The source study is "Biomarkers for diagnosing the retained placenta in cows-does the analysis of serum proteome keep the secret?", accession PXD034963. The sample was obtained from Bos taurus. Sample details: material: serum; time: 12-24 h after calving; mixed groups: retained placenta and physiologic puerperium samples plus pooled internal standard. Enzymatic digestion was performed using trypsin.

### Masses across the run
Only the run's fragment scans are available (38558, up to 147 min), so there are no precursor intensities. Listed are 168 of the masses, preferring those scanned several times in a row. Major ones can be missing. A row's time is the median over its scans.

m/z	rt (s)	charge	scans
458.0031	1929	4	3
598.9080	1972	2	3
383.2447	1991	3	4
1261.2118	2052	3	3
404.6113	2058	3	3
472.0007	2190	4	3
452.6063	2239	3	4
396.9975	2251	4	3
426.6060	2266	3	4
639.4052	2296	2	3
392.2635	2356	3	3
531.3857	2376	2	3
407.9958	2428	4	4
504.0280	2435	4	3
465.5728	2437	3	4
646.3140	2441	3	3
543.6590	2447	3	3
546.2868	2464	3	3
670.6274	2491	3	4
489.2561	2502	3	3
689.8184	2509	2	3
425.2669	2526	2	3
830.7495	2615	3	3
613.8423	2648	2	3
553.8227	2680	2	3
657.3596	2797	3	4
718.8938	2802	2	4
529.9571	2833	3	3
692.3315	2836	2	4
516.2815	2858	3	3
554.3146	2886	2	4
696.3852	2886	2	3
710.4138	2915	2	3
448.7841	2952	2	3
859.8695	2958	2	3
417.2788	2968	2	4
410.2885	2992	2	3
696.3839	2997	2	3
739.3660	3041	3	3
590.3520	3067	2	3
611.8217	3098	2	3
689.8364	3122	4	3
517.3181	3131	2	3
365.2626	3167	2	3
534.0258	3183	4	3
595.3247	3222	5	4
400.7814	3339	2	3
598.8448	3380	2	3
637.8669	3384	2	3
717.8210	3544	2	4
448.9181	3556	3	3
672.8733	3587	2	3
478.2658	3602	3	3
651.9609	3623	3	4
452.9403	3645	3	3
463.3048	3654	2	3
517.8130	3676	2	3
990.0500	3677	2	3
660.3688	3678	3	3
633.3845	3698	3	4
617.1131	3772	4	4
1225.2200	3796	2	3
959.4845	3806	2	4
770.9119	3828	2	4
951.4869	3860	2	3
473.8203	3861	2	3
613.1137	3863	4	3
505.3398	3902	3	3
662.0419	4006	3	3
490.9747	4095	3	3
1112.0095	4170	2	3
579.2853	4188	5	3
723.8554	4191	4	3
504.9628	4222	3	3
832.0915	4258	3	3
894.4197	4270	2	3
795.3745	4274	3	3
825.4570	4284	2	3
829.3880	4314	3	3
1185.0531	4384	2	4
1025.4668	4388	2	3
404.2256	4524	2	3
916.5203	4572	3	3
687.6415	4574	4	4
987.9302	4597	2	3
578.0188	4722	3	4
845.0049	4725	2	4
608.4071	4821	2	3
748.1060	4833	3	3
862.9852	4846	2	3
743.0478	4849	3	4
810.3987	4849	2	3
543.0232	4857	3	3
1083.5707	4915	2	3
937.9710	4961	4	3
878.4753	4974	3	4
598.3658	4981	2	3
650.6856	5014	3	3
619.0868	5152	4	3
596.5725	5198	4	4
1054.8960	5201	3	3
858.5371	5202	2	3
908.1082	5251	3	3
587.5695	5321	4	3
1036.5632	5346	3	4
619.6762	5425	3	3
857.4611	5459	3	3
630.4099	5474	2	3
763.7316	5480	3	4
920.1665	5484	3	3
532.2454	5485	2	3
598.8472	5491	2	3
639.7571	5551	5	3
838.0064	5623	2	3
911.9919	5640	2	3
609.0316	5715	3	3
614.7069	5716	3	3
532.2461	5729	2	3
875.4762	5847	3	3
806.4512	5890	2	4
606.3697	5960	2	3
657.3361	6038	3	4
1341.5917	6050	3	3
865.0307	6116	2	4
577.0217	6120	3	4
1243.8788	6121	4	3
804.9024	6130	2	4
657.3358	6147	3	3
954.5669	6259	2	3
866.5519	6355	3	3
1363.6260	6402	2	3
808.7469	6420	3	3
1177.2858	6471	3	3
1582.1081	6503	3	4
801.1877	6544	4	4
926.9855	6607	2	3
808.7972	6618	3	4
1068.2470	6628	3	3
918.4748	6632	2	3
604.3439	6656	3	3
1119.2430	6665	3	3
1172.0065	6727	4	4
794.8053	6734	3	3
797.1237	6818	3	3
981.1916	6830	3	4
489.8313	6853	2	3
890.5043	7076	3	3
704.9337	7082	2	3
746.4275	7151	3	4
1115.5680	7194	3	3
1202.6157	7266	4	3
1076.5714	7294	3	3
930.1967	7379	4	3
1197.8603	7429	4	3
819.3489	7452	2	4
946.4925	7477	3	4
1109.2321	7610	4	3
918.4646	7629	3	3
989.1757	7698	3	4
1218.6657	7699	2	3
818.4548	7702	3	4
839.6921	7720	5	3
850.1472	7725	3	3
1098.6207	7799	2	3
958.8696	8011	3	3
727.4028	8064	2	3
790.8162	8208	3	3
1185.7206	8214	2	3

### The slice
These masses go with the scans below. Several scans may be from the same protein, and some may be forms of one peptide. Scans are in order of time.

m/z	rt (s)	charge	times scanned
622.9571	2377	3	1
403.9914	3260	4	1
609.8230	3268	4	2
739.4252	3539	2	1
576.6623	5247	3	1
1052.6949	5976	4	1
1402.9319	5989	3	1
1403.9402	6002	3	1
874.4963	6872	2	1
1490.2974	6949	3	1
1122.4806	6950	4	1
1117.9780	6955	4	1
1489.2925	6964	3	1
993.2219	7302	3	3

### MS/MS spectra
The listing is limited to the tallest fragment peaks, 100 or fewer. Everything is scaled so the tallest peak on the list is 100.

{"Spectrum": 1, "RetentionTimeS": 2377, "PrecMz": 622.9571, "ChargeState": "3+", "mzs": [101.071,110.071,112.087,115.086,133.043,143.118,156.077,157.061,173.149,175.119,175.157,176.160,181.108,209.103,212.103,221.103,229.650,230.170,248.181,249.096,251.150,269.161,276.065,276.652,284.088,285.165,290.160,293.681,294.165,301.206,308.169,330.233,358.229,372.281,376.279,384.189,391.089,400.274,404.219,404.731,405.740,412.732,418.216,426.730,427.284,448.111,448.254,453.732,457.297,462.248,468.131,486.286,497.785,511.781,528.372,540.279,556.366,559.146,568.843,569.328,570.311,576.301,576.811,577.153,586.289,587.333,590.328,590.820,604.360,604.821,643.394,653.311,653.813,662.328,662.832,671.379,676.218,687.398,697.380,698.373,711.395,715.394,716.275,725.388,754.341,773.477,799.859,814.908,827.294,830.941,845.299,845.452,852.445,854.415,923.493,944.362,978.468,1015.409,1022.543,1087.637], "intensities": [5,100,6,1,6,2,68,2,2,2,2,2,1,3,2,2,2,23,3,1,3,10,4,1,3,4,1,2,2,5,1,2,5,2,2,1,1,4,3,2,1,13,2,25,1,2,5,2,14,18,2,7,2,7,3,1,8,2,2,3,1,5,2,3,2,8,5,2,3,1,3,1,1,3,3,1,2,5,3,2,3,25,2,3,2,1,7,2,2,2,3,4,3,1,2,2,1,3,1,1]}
Assignments: y1 +H 156.077, y2 +I 269.161, y3 +D 384.189, y6 +GDC(+57.02) 716.275, y7 +E 845.299, y8 +V 944.362, y9 +A 1015.409, b1 +(+229.16)-Q 358.229, b2 +Q 486.286, b3 +T 587.333, b4 +Q 715.394, b5 +H 852.445, b5(2+) 426.730, b6 +A 923.493, b6(2+) 462.248, b7 +V 1022.543, b7(2+) 511.781, b8(2+) +E 576.301, b9(2+) +G 604.821, b10(2+) +D 662.328, b12(2+) +C(+57.02)D 799.859, y2-18 251.150, y7-18 827.294, b3-18 569.328, b3-17 570.311, b4-18 697.380, b4-17 698.373, b5-17(2+) 418.216, b6-17(2+) 453.732, b10-18(2+) 653.311, b10-17(2+) 653.813, a1 330.233, a4 687.398, int(HA-28) 181.108, int(HA) 209.103, int(DC(+57.02)) 276.065, int(HAV) 308.169, int(DC(+57.02)D) 391.089, int(GDC(+57.02)D) 448.111, immonium Q 101.071, immonium H 110.071, immonium C(cam) 133.043, tag ion 230.170, b10(2+) M+1 662.832
Peptide: (+229.16)-QQTQHAVEGDC(+57.02)DIH
Certainty: near certain
Runners-up: none
Source protein: Alpha-2-HS-glycoprotein (AHSG, P12763)

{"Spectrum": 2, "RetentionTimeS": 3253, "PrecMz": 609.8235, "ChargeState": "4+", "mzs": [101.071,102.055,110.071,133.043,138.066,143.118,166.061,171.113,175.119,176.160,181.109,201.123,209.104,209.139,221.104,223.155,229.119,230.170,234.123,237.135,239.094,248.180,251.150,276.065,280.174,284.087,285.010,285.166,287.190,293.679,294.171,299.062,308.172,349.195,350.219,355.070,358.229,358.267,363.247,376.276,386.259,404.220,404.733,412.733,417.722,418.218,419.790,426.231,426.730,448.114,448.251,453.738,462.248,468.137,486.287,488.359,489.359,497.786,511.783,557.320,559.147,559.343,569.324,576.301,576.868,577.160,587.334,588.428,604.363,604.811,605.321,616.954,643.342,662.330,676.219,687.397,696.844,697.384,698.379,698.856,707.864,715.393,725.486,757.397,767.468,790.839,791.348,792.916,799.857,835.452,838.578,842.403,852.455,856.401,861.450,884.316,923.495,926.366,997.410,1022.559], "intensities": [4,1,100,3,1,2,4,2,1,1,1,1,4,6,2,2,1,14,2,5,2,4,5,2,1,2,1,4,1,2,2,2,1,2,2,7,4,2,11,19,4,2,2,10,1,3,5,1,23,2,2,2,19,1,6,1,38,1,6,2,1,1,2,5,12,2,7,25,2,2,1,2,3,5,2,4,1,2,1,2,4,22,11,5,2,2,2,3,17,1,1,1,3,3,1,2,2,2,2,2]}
Relative to scan 1, the neutral mass is about 569.42 Da heavier. Shared peaks include that scan's b6, b6(2+), b7, b7(2+), b8(2+), b9(2+), b10(2+) and b12(2+). Moved by the same mass: that scan's y1 to 725.486 (y4 here), y2 to 838.578 (y5 here).
Assignments: y1 +K(+229.16) 376.276, y2 +L 489.359, y3 +V 588.428, y4 +H 725.486, y4(2+) 363.247, y5 +I 838.578, y5(2+) 419.790, y7(2+) +C(+57.02)D 557.320, y9(2+) +GD 643.342, y10(2+) +E 707.864, y11(2+) +V 757.397, y12(2+) +A 792.916, y13(2+) +H 861.450, b1 +(+229.16)-Q 358.229, b2 +Q 486.287, b3 +T 587.334, b4 +Q 715.393, b5 +H 852.455, b5(2+) 426.730, b6 +A 923.495, b6(2+) 462.248, b7 +V 1022.559, b7(2+) 511.783, b8(2+) +E 576.301, b9(2+) +G 604.811, b10(2+) +D 662.330, b12(2+) +C(+57.02)D 799.857, b13(2+) +I 856.401, b14(3+) +H 616.954, y1-18 358.267, y10-18(2+) 698.856, b3-18 569.324, b4-18 697.384, b5-18(2+) 417.722, b5-17(2+) 418.218, b6-17(2+) 453.738, b12-17(2+) 791.348, a3 559.343, a4 687.397, p-18(4+) 605.321, int(AV-28) 143.118, int(AV) 171.113, int(HA-28) 181.109, int(VE-28) 201.123, int(HA) 209.104, int(HV-28) 209.139, int(IH-28) 223.155, int(VE) 229.119, int(HV) 237.135, int(IH) 251.150, int(DC(+57.02)) 276.065, int(HAV) 308.172, int(IHV) 350.219, int(GDC(+57.02)D) 448.114, immonium Q 101.071, immonium E 102.055, immonium H 110.071, immonium C(cam) 133.043, tag ion 230.170
Peptide: (+229.16)-QQTQHAVEGDC(+57.02)DIHVLK(+229.16)
Certainty: near certain
Runners-up: none
Source protein: Alpha-2-HS-glycoprotein (AHSG, P12763)

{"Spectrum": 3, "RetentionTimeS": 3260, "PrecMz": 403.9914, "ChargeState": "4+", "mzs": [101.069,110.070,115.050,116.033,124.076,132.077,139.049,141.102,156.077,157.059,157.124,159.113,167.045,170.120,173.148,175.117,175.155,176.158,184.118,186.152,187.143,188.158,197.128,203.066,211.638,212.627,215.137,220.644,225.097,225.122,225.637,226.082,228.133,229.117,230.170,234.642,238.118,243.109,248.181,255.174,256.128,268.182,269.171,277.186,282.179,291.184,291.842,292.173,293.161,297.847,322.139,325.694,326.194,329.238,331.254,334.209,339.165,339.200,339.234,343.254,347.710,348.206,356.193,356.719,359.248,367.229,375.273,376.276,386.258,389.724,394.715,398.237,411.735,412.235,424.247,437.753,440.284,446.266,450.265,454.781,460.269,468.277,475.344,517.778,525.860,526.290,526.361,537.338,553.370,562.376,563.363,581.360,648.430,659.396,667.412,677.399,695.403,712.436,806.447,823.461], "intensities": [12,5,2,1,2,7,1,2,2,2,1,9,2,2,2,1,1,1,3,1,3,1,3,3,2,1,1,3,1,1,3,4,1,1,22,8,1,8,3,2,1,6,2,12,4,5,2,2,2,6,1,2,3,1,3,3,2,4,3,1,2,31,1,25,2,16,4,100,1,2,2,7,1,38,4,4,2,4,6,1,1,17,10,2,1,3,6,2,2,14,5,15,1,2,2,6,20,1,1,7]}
Assignments: y1 +K(+229.16) 376.276, y2 +V 475.344, y3 +S 562.376, y4 +D 677.399, b1 +(+229.16)-H 367.229, b1(2+) 184.118, b2 +T 468.277, b2(2+) 234.642, b3 +L 581.360, b3(2+) 291.184, b4 +N 695.403, b4(2+) 348.206, b5 +Q 823.461, b5(2+) 412.235, b7(2+) +ID 526.290, y1-17 359.248, y4-18 659.396, b2-18 450.265, b2-18(2+) 225.637, b3-18(2+) 282.179, b7-17(2+) 517.778, a1 339.234, a2 440.284, a3 553.370, a4 667.412, int(TL-28) 187.143, int(TL-18) 197.128, int(DS) 203.066, int(TL) 215.137, int(LN) 228.133, int(ID) 229.117, int(NQ) 243.109, int(LNQ) 356.193, immonium Q 101.069, immonium H 110.070, tag ion 230.170
Peptide: (+229.16)-HTLNQIDSVK(+229.16)
Certainty: near certain
Runners-up: none
Source protein: Alpha-2-HS-glycoprotein (AHSG, P12763)

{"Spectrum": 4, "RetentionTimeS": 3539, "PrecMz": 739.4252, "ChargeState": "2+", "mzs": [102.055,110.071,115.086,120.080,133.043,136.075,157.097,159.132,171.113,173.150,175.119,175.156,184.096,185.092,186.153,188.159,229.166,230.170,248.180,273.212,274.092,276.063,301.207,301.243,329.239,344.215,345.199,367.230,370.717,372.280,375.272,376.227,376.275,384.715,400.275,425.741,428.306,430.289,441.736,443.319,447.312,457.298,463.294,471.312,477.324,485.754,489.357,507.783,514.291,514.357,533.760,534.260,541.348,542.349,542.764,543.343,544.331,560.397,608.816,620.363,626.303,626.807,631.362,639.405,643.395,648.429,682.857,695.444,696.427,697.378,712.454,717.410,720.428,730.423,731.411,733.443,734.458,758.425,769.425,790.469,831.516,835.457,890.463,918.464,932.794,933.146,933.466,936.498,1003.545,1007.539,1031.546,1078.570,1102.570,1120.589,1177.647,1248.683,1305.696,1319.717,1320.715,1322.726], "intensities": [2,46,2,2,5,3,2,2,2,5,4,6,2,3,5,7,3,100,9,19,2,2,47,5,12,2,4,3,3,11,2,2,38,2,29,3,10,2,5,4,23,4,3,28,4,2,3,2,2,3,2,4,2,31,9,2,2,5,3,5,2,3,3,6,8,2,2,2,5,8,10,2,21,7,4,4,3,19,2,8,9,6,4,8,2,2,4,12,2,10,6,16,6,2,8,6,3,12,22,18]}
Assignments: y1 +K(+229.16) 376.275, y2 +A 447.312, y3 +I 560.397, y4 +C(+57.02) 720.428, y5 +D 835.457, y6 +T 936.498, y7 +A 1007.539, y8 +A 1078.570, y9 +V 1177.647, b1 +(+229.16)-A 301.207, b2 +V 400.275, b3 +A 471.312, b4 +A 542.349, b5 +T 643.395, b6 +D 758.425, b8 +C(+57.02)I 1031.546, b9 +A 1102.570, y2-17 430.289, a1 273.212, a2 372.280, a3 443.319, a4 514.357, a8 1003.545, p-18(2+) 730.423, int(VA) 171.113, int(DC(+57.02)) 276.063, immonium C(cam) 133.043, tag ion 230.170
Peptide: (+229.16)-AVAATDC(+57.02)IAK(+229.16)
Certainty: near certain
Runners-up: none
Source protein: Alpha-2-HS-glycoprotein (AHSG, P12763)

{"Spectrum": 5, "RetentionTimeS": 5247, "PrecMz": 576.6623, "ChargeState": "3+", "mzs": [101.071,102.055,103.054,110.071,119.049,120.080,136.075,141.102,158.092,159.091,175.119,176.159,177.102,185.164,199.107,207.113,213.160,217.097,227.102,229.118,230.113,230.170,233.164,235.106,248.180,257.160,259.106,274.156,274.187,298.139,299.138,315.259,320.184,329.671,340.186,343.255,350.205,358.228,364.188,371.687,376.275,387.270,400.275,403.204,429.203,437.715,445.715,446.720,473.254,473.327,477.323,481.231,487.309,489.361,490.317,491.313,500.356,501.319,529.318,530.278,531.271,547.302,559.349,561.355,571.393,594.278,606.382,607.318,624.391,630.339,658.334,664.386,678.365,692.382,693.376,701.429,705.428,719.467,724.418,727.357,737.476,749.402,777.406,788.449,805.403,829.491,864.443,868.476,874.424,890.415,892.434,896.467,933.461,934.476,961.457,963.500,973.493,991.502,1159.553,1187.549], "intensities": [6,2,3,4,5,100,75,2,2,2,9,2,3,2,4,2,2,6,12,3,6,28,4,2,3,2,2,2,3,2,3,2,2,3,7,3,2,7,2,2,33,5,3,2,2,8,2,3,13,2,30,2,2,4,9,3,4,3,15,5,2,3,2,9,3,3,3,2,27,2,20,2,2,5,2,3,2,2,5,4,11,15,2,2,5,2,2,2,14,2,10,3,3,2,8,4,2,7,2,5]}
Assignments: y1 +K(+229.16) 376.275, y2 +T 477.323, y3 +F 624.391, y4 +L 737.476, b1 +(+229.16)-Q 358.228, b2 +D 473.254, b3 +G 530.278, b4 +Q 658.334, b5 +F 805.403, b6 +S 892.434, b7 +V 991.502, y3-18 606.382, y4-18 719.467, b6-18 874.424, b7-18 973.493, a4 630.339, a5 777.406, a6 864.443, int(VL-28) 185.164, int(FS-28) 207.113, int(VL) 213.160, int(FS-18) 217.097, int(FS) 235.106, immonium Q 101.071, immonium F 120.080, tag ion 230.170
Peptide: (+229.16)-QDGQFSVLFTK(+229.16)
Certainty: near certain
Runners-up: none
Source protein: Alpha-2-HS-glycoprotein (AHSG, P12763)

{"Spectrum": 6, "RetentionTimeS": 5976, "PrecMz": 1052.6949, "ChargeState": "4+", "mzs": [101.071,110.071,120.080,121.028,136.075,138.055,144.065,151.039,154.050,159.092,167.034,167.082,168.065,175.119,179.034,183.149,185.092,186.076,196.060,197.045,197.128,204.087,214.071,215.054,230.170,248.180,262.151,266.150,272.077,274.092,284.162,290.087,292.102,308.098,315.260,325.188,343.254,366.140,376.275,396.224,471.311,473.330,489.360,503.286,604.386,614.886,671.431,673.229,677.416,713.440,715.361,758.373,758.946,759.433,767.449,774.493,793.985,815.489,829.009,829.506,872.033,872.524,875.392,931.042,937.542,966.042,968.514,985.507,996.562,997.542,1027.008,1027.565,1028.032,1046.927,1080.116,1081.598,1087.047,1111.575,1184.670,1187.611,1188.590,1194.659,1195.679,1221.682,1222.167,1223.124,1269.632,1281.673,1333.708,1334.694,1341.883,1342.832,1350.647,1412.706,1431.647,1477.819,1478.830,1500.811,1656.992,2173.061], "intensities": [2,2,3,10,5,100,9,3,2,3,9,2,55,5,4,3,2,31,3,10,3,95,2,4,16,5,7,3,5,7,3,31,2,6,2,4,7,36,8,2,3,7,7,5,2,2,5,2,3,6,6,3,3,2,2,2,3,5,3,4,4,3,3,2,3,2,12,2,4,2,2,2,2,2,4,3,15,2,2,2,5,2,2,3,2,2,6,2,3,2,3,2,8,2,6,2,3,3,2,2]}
Assignments: y1 +R 175.119, y2 +S 262.151, b1 +(+229.16)-L 343.254, b2 +C(+57.02) 503.286, b4 +PD 715.361, b5 +C(+57.02) 875.392, a1 315.260, oxonium HexNAc fragment 138.055, oxonium HexNAc fragment 144.065, oxonium HexNAc-2H2O 168.065, oxonium HexNAc-H2O 186.076, oxonium HexNAc 204.087, oxonium NeuAc-H2O 274.092, oxonium NeuAc 292.102, oxonium HexHexNAc 366.140, Y0(2+) 985.507, Y1(2+) 1087.047, Y2(2+) 1188.590, Y4(2+) 1350.647, Y5(2+) 1431.647, Y1 2173.061, int(PLN) 325.188, int(APLN) 396.224, tag ion 230.170
Peptide: (+229.16)-LC(+57.02)PDC(+57.02)PLLAPLNDSR with an N-glycan of about 2238 Da, composition not settled
Certainty: very likely
Runners-up: none
Source protein: Alpha-2-HS-glycoprotein (AHSG, P12763)

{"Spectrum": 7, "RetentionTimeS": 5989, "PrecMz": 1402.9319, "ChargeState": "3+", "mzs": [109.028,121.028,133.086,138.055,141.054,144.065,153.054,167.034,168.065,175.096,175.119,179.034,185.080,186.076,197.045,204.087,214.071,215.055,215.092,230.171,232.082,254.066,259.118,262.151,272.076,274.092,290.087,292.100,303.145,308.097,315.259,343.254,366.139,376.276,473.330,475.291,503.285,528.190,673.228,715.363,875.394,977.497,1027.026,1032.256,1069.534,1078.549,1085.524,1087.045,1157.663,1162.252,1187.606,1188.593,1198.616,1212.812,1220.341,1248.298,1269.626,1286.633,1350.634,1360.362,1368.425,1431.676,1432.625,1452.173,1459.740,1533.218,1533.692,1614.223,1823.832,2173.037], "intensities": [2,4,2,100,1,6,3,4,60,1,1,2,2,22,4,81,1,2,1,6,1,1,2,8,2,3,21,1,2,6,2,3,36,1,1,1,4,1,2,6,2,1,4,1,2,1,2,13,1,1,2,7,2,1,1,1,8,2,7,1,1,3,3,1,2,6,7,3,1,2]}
Assignments: y1 +R 175.119, y2 +S 262.151, b1 +(+229.16)-L 343.254, b2 +C(+57.02) 503.285, b4 +PD 715.363, b5 +C(+57.02) 875.394, b7 +PL 1085.524, b8 +L 1198.616, a1 315.259, a2 475.291, oxonium HexNAc fragment 138.055, oxonium HexNAc fragment 144.065, oxonium HexNAc-2H2O 168.065, oxonium HexNAc-H2O 186.076, oxonium HexNAc 204.087, oxonium NeuGc-H2O 290.087, oxonium NeuGc 308.097, oxonium HexHexNAc 366.139, oxonium Hex2HexNAc 528.190, Y1(2+) 1087.045, Y2(2+) 1188.593, Y4(2+) 1350.634, Y5(2+) 1431.676, tag ion 230.171
Peptide: (+229.16)-LC(+57.02)PDC(+57.02)PLLAPLNDSR, glycosylated (about 2237 Da of glycan, composition uncertain)
Certainty: very likely
Runners-up: none
Source protein: Alpha-2-HS-glycoprotein (AHSG, P12763)

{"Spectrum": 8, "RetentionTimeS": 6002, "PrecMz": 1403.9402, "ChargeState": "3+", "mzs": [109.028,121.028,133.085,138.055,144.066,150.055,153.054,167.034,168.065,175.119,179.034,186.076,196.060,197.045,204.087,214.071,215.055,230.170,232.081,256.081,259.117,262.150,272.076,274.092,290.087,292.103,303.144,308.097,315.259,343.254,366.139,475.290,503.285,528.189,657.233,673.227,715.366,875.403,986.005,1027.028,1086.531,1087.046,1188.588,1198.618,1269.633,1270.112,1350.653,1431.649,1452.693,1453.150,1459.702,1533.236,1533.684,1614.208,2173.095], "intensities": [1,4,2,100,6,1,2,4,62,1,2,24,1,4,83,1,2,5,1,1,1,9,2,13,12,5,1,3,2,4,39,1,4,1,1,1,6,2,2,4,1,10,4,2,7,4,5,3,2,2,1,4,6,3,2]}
Assignments: y1 +R 175.119, y2 +S 262.150, b1 +(+229.16)-L 343.254, b2 +C(+57.02) 503.285, b4 +PD 715.366, b5 +C(+57.02) 875.403, b8 +PLL 1198.618, a1 315.259, a2 475.290, oxonium HexNAc fragment 138.055, oxonium HexNAc fragment 144.066, oxonium HexNAc-2H2O 168.065, oxonium HexNAc-H2O 186.076, oxonium HexNAc 204.087, oxonium HexHexNAc 366.139, oxonium Hex2HexNAc 528.189, Y1(2+) 1087.046, Y2(2+) 1188.588, Y4(2+) 1350.653, Y5(2+) 1431.649, Y1 2173.095, tag ion 230.170
Peptide: (+229.16)-LC(+57.02)PDC(+57.02)PLLAPLNDSR carrying about 2239 Da of N-glycan of unsettled composition, taking the precursor as the M+1 isotope peak
Certainty: very likely
Runners-up: none
Source protein: Alpha-2-HS-glycoprotein (AHSG, P12763)

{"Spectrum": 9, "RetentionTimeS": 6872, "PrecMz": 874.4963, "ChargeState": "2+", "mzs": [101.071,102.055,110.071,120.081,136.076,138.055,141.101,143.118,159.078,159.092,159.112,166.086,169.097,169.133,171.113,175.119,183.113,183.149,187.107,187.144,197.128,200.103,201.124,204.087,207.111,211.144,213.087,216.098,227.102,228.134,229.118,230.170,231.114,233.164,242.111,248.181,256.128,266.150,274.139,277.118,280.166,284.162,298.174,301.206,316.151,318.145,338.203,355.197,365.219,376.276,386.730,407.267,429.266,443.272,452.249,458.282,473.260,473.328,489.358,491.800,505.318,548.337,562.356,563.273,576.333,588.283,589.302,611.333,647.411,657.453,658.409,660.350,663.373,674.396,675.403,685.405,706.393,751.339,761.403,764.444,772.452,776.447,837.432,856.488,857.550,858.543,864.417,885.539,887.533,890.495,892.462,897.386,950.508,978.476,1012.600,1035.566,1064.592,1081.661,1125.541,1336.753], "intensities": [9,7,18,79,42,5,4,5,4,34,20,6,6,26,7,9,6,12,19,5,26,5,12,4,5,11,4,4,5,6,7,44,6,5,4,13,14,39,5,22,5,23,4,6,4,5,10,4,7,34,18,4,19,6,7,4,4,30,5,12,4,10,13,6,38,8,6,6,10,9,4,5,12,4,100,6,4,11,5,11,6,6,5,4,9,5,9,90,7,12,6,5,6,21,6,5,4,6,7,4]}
Assignments: y1 +F 166.086, b1 +(+229.16)-A 301.206, b2 +Q 429.266, b3 +F 576.333, b4 +V 675.403, b5 +P 772.452, b6 +L 885.539, b8 +PV 1081.661, y2-18 277.118, a3 548.337, a4 647.411, a6 857.550, int(SVS-18) 256.128, int(PVS-18) 266.150, int(SVS) 274.139, int(PVS) 284.162, int(SVE) 316.151, int(VPLP) 407.267, immonium Q 101.071, immonium E 102.055, immonium F 120.081, tag ion 230.170
Peptide: (+229.16)-AQFVPLPVSVSVEF
Certainty: near certain
Runners-up: none
Source protein: Alpha-2-HS-glycoprotein (AHSG, P12763)

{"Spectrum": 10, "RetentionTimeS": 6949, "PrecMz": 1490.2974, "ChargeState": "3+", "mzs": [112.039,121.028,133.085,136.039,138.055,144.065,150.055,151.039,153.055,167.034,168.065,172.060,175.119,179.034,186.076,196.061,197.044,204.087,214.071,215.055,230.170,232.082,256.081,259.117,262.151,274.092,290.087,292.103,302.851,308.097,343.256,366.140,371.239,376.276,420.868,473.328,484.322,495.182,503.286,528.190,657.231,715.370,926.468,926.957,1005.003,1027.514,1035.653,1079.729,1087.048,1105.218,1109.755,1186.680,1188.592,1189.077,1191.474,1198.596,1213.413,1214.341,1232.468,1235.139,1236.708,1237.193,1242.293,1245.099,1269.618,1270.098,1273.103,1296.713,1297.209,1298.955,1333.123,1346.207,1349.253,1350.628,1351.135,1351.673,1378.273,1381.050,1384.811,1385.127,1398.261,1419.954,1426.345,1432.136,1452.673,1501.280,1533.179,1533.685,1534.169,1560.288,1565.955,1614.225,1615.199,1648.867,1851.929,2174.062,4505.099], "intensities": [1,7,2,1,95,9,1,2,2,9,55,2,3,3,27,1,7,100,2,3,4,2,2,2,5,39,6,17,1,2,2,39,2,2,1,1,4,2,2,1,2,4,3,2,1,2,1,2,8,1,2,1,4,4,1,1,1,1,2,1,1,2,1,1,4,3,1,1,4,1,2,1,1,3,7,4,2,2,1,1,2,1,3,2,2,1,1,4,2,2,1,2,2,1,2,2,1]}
Assignments: y1 +R 175.119, y2 +S 262.151, b1 +(+229.16)-L 343.256, b2 +C(+57.02) 503.286, b4 +PD 715.370, b8 1198.596, oxonium HexNAc fragment 138.055, oxonium HexNAc fragment 144.065, oxonium HexNAc-2H2O 168.065, oxonium HexNAc-H2O 186.076, oxonium HexNAc 204.087, oxonium HexHexNAc 366.140, oxonium Hex2HexNAc 528.190, Y1(2+) 1087.048, Y2(2+) 1188.592, Y3(2+) 1269.618, Y4(2+) 1350.628, tag ion 230.170, Y4(2+) M+1 1351.135
Peptide: (+229.16)-LC(+57.02)PDC(+57.02)PLLAPLNDSR carrying about 2499 Da of N-glycan of unsettled composition
Certainty: very likely
Runners-up: none
Source protein: Alpha-2-HS-glycoprotein (AHSG, P12763)

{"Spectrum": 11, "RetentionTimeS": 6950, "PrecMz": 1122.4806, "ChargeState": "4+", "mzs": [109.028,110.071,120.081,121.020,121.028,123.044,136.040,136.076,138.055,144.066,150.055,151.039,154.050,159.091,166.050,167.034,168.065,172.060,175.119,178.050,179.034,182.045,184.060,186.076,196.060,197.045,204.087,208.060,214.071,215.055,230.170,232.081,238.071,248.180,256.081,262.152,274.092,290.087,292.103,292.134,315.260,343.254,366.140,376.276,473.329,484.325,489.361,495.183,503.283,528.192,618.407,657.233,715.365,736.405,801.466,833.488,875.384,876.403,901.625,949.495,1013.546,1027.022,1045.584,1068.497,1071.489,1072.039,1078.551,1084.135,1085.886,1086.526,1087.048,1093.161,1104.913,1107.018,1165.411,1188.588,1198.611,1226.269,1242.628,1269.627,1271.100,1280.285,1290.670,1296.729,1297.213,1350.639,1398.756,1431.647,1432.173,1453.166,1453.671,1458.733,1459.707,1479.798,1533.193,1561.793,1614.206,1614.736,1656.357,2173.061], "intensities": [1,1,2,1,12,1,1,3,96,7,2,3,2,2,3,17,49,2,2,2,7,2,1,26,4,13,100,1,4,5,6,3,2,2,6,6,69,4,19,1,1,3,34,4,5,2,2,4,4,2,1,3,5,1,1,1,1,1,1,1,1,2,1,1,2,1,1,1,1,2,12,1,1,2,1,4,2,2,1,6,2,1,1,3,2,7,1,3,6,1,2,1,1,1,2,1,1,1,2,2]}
Assignments: y1 +R 175.119, y2 +S 262.152, b1 +(+229.16)-L 343.254, b2 +C(+57.02) 503.283, b4 +PD 715.365, b5 +C(+57.02) 875.384, b8 +PLL 1198.611, b11 +APL 1479.798, a1 315.260, oxonium HexNAc fragment 138.055, oxonium HexNAc fragment 144.066, oxonium HexNAc-2H2O 168.065, oxonium HexNAc-H2O 186.076, oxonium HexNAc 204.087, oxonium HexHexNAc 366.140, oxonium Hex2HexNAc 528.192, Y1(2+) 1087.048, Y2(2+) 1188.588, Y3(2+) 1269.627, Y4(2+) 1350.639, Y5(2+) 1431.647, Y1 2173.061, tag ion 230.170
Peptide: (+229.16)-LC(+57.02)PDC(+57.02)PLLAPLNDSR, glycosylated (about 2515 Da of glycan, composition uncertain), taking the precursor as the M+2 isotope peak
Certainty: very likely
Runners-up: none
Source protein: Alpha-2-HS-glycoprotein (AHSG, P12763)

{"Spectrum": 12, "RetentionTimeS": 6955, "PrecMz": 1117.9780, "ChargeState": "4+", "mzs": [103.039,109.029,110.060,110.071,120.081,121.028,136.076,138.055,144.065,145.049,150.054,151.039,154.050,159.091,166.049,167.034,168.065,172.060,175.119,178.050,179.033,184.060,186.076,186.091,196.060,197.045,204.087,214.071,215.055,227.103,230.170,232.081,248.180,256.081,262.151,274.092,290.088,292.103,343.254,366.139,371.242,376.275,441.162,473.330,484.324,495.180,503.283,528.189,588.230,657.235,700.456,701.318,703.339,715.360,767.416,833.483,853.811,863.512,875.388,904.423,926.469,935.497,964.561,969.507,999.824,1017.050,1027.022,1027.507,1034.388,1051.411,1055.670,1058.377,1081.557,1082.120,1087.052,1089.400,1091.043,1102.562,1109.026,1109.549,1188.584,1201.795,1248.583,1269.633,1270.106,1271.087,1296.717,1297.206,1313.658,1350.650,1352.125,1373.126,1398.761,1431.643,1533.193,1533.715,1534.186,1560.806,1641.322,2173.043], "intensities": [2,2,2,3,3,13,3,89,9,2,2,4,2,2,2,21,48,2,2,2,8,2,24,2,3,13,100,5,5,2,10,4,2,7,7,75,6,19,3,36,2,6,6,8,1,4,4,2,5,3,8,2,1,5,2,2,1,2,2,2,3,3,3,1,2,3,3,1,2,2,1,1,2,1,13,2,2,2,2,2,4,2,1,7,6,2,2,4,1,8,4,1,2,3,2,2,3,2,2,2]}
Assignments: y1 +R 175.119, y2 +S 262.151, b1 +(+229.16)-L 343.254, b2 +C(+57.02) 503.283, b4 +PD 715.360, b5 +C(+57.02) 875.388, b9 1269.633, oxonium HexNAc fragment 138.055, oxonium HexNAc fragment 144.065, oxonium HexNAc-2H2O 168.065, oxonium HexNAc-H2O 186.076, oxonium HexNAc 204.087, oxonium HexHexNAc 366.139, oxonium Hex2HexNAc 528.189, Y1(2+) 1087.052, Y2(2+) 1188.584, Y4(2+) 1350.650, Y5(2+) 1431.643, Y1 2173.043, tag ion 230.170
Peptide: (+229.16)-LC(+57.02)PDC(+57.02)PLLAPLNDSR, glycosylated (about 2499 Da of glycan, composition uncertain)
Certainty: very likely
Runners-up: none
Source protein: Alpha-2-HS-glycoprotein (AHSG, P12763)

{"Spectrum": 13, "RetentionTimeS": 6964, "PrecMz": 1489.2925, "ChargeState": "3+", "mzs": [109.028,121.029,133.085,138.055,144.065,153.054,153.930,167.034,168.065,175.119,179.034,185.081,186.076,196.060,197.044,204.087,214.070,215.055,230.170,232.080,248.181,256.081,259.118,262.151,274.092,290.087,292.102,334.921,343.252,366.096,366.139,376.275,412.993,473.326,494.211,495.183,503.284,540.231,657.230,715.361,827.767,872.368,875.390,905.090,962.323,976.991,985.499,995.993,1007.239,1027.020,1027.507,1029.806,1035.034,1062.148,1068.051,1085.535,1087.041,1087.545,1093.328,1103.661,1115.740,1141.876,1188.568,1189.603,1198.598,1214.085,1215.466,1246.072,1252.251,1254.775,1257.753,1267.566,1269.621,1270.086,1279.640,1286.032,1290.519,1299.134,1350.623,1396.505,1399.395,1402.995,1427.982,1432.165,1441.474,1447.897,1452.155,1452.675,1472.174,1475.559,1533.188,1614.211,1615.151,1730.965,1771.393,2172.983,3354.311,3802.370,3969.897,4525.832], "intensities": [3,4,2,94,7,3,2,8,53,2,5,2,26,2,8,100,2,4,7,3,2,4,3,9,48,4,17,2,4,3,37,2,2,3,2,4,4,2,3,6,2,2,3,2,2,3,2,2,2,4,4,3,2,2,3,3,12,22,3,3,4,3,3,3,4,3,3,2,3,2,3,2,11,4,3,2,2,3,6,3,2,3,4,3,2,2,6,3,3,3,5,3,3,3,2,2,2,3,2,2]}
Assignments: y1 +R 175.119, y2 +S 262.151, b1 +(+229.16)-L 343.252, b2 +C(+57.02) 503.284, b4 +PD 715.361, b5 +C(+57.02) 875.390, b7 +PL 1085.535, b8 +L 1198.598, oxonium HexNAc fragment 138.055, oxonium HexNAc fragment 144.065, oxonium HexNAc-2H2O 168.065, oxonium HexNAc-H2O 186.076, oxonium HexNAc 204.087, oxonium NeuAc-H2O 274.092, oxonium NeuAc 292.102, oxonium HexHexNAc 366.139, oxonium HexHexNAcNeuAc 657.230, Y0(2+) 985.499, Y1(2+) 1087.041, Y2(2+) 1188.568, Y3(2+) 1269.621, Y4(2+) 1350.623, tag ion 230.170, Y1(2+) M+1 1087.545
Peptide: (+229.16)-LC(+57.02)PDC(+57.02)PLLAPLN(+2495.87)DSR
Certainty: very likely
Runners-up: none
Source protein: Alpha-2-HS-glycoprotein (AHSG, P12763)

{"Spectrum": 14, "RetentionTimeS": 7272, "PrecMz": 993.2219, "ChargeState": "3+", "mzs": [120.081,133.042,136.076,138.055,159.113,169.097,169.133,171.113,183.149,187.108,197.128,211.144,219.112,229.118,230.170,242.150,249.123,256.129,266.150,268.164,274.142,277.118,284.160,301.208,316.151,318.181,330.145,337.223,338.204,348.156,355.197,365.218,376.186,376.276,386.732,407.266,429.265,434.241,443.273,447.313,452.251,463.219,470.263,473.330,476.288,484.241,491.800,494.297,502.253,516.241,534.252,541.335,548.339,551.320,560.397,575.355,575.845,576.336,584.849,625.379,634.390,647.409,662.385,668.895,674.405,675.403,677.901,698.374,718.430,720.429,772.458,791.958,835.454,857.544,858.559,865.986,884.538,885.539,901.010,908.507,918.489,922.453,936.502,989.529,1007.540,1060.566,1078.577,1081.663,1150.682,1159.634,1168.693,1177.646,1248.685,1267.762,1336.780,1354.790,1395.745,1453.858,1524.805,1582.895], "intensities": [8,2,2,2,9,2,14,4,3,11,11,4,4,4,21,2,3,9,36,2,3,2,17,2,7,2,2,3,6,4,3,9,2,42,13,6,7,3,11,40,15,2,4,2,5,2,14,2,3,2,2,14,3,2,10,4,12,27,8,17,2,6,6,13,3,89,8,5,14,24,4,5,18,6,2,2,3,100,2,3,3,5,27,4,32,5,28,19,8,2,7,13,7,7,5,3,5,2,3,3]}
Relative to scan 9, this peptide measures about 1229.67 Da heavier. The peaks in common include scan 9's b1, b2, b3, b4, b5, b6 and b8. Shifted by that mass: scan 9's y1 to 1395.745 (y11 here).
Assignments: y1 +K(+229.16) 376.276, y2 +A 447.313, y3 +I 560.397, y4 +C(+57.02) 720.429, y5 +D 835.454, y6 +T 936.502, y7 +A 1007.540, y8 +A 1078.577, y9 +V 1177.646, y10 +A 1248.685, y11 +F 1395.745, y11(2+) 698.374, y12 +E 1524.805, b1 +(+229.16)-A 301.208, b2 +Q 429.265, b3 +F 576.336, b4 +V 675.403, b5 +P 772.458, b6 +L 885.539, b8 +PV 1081.663, b9 +S 1168.693, b10 +V 1267.762, b11 +S 1354.790, b12 +V 1453.858, b13 +E 1582.895, y6-18 918.489, y7-18 989.529, y8-18 1060.566, y9-18 1159.634, b9-18 1150.682, b11-18 1336.780, a3 548.339, a4 647.409, a6 857.544, int(VS-28) 159.113, int(VS-18) 169.097, int(VP-28) 169.133, int(AV) 171.113, int(PL-28) 183.149, int(VS) 187.108, int(VP) 197.128, int(PL) 211.144, int(FA) 219.112, int(VE) 229.118, int(AVA) 242.150, int(EF-28) 249.123, int(SVS-18) 256.129, int(PVS-18) 266.150, int(SVS) 274.142, int(EF) 277.118, int(PVS) 284.160, int(SVE) 316.151, int(FAV) 318.181, int(EFA-18) 330.145, int(EFA) 348.156, int(VEF) 376.186, int(VPLP) 407.266, int(SVEF) 463.219, int(PVSVS) 470.263, int(PLPVS) 494.297, immonium F 120.081, immonium C(cam) 133.042, tag ion 230.170
Peptide: (+229.16)-AQFVPLPVSVSVEFAVAATDC(+57.02)IAK(+229.16)
Certainty: near certain
Runners-up: none
Source protein: Alpha-2-HS-glycoprotein (AHSG, P12763)

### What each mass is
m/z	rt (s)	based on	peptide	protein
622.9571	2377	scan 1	(+229.16)-QQTQHAVEGDC(+57.02)DIH	AHSG
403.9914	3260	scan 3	(+229.16)-HTLNQIDSVK(+229.16)	AHSG
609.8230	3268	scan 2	(+229.16)-QQTQHAVEGDC(+57.02)DIHVLK(+229.16)	AHSG
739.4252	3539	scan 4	(+229.16)-AVAATDC(+57.02)IAK(+229.16)	AHSG
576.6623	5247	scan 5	(+229.16)-QDGQFSVLFTK(+229.16)	AHSG
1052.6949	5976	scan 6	(+229.16)-LC(+57.02)PDC(+57.02)PLLAPLNDSR with an N-glycan of about 2238 Da, composition not settled	AHSG
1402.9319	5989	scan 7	(+229.16)-LC(+57.02)PDC(+57.02)PLLAPLNDSR carrying about 2237 Da of N-glycan of unsettled composition	AHSG
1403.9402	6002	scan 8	(+229.16)-LC(+57.02)PDC(+57.02)PLLAPLNDSR, glycosylated (about 2239 Da of glycan, composition uncertain), taking the precursor as the M+1 isotope peak	AHSG
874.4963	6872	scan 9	(+229.16)-AQFVPLPVSVSVEF	AHSG
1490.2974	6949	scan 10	(+229.16)-LC(+57.02)PDC(+57.02)PLLAPLNDSR with an N-glycan of about 2499 Da, composition not settled	AHSG
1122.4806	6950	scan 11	(+229.16)-LC(+57.02)PDC(+57.02)PLLAPLNDSR plus an N-glycan near 2515 Da; its composition is open, taking the precursor as the M+2 isotope peak	AHSG
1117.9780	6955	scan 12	(+229.16)-LC(+57.02)PDC(+57.02)PLLAPLNDSR, glycosylated (about 2499 Da of glycan, composition uncertain)	AHSG
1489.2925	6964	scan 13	(+229.16)-LC(+57.02)PDC(+57.02)PLLAPLN(+2495.87)DSR	AHSG
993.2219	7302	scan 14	(+229.16)-AQFVPLPVSVSVEFAVAATDC(+57.02)IAK(+229.16)	AHSG

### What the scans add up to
- Scans 1, 2, 3, 4, 5, 6, 7, 8, 9, 10, 11, 12, 13 and 14: 8 peptides of Alpha-2-HS-glycoprotein (AHSG, P12763). These scans cover residues 58-67, 104-131, 145-159 and 188-211 of its 359 residues.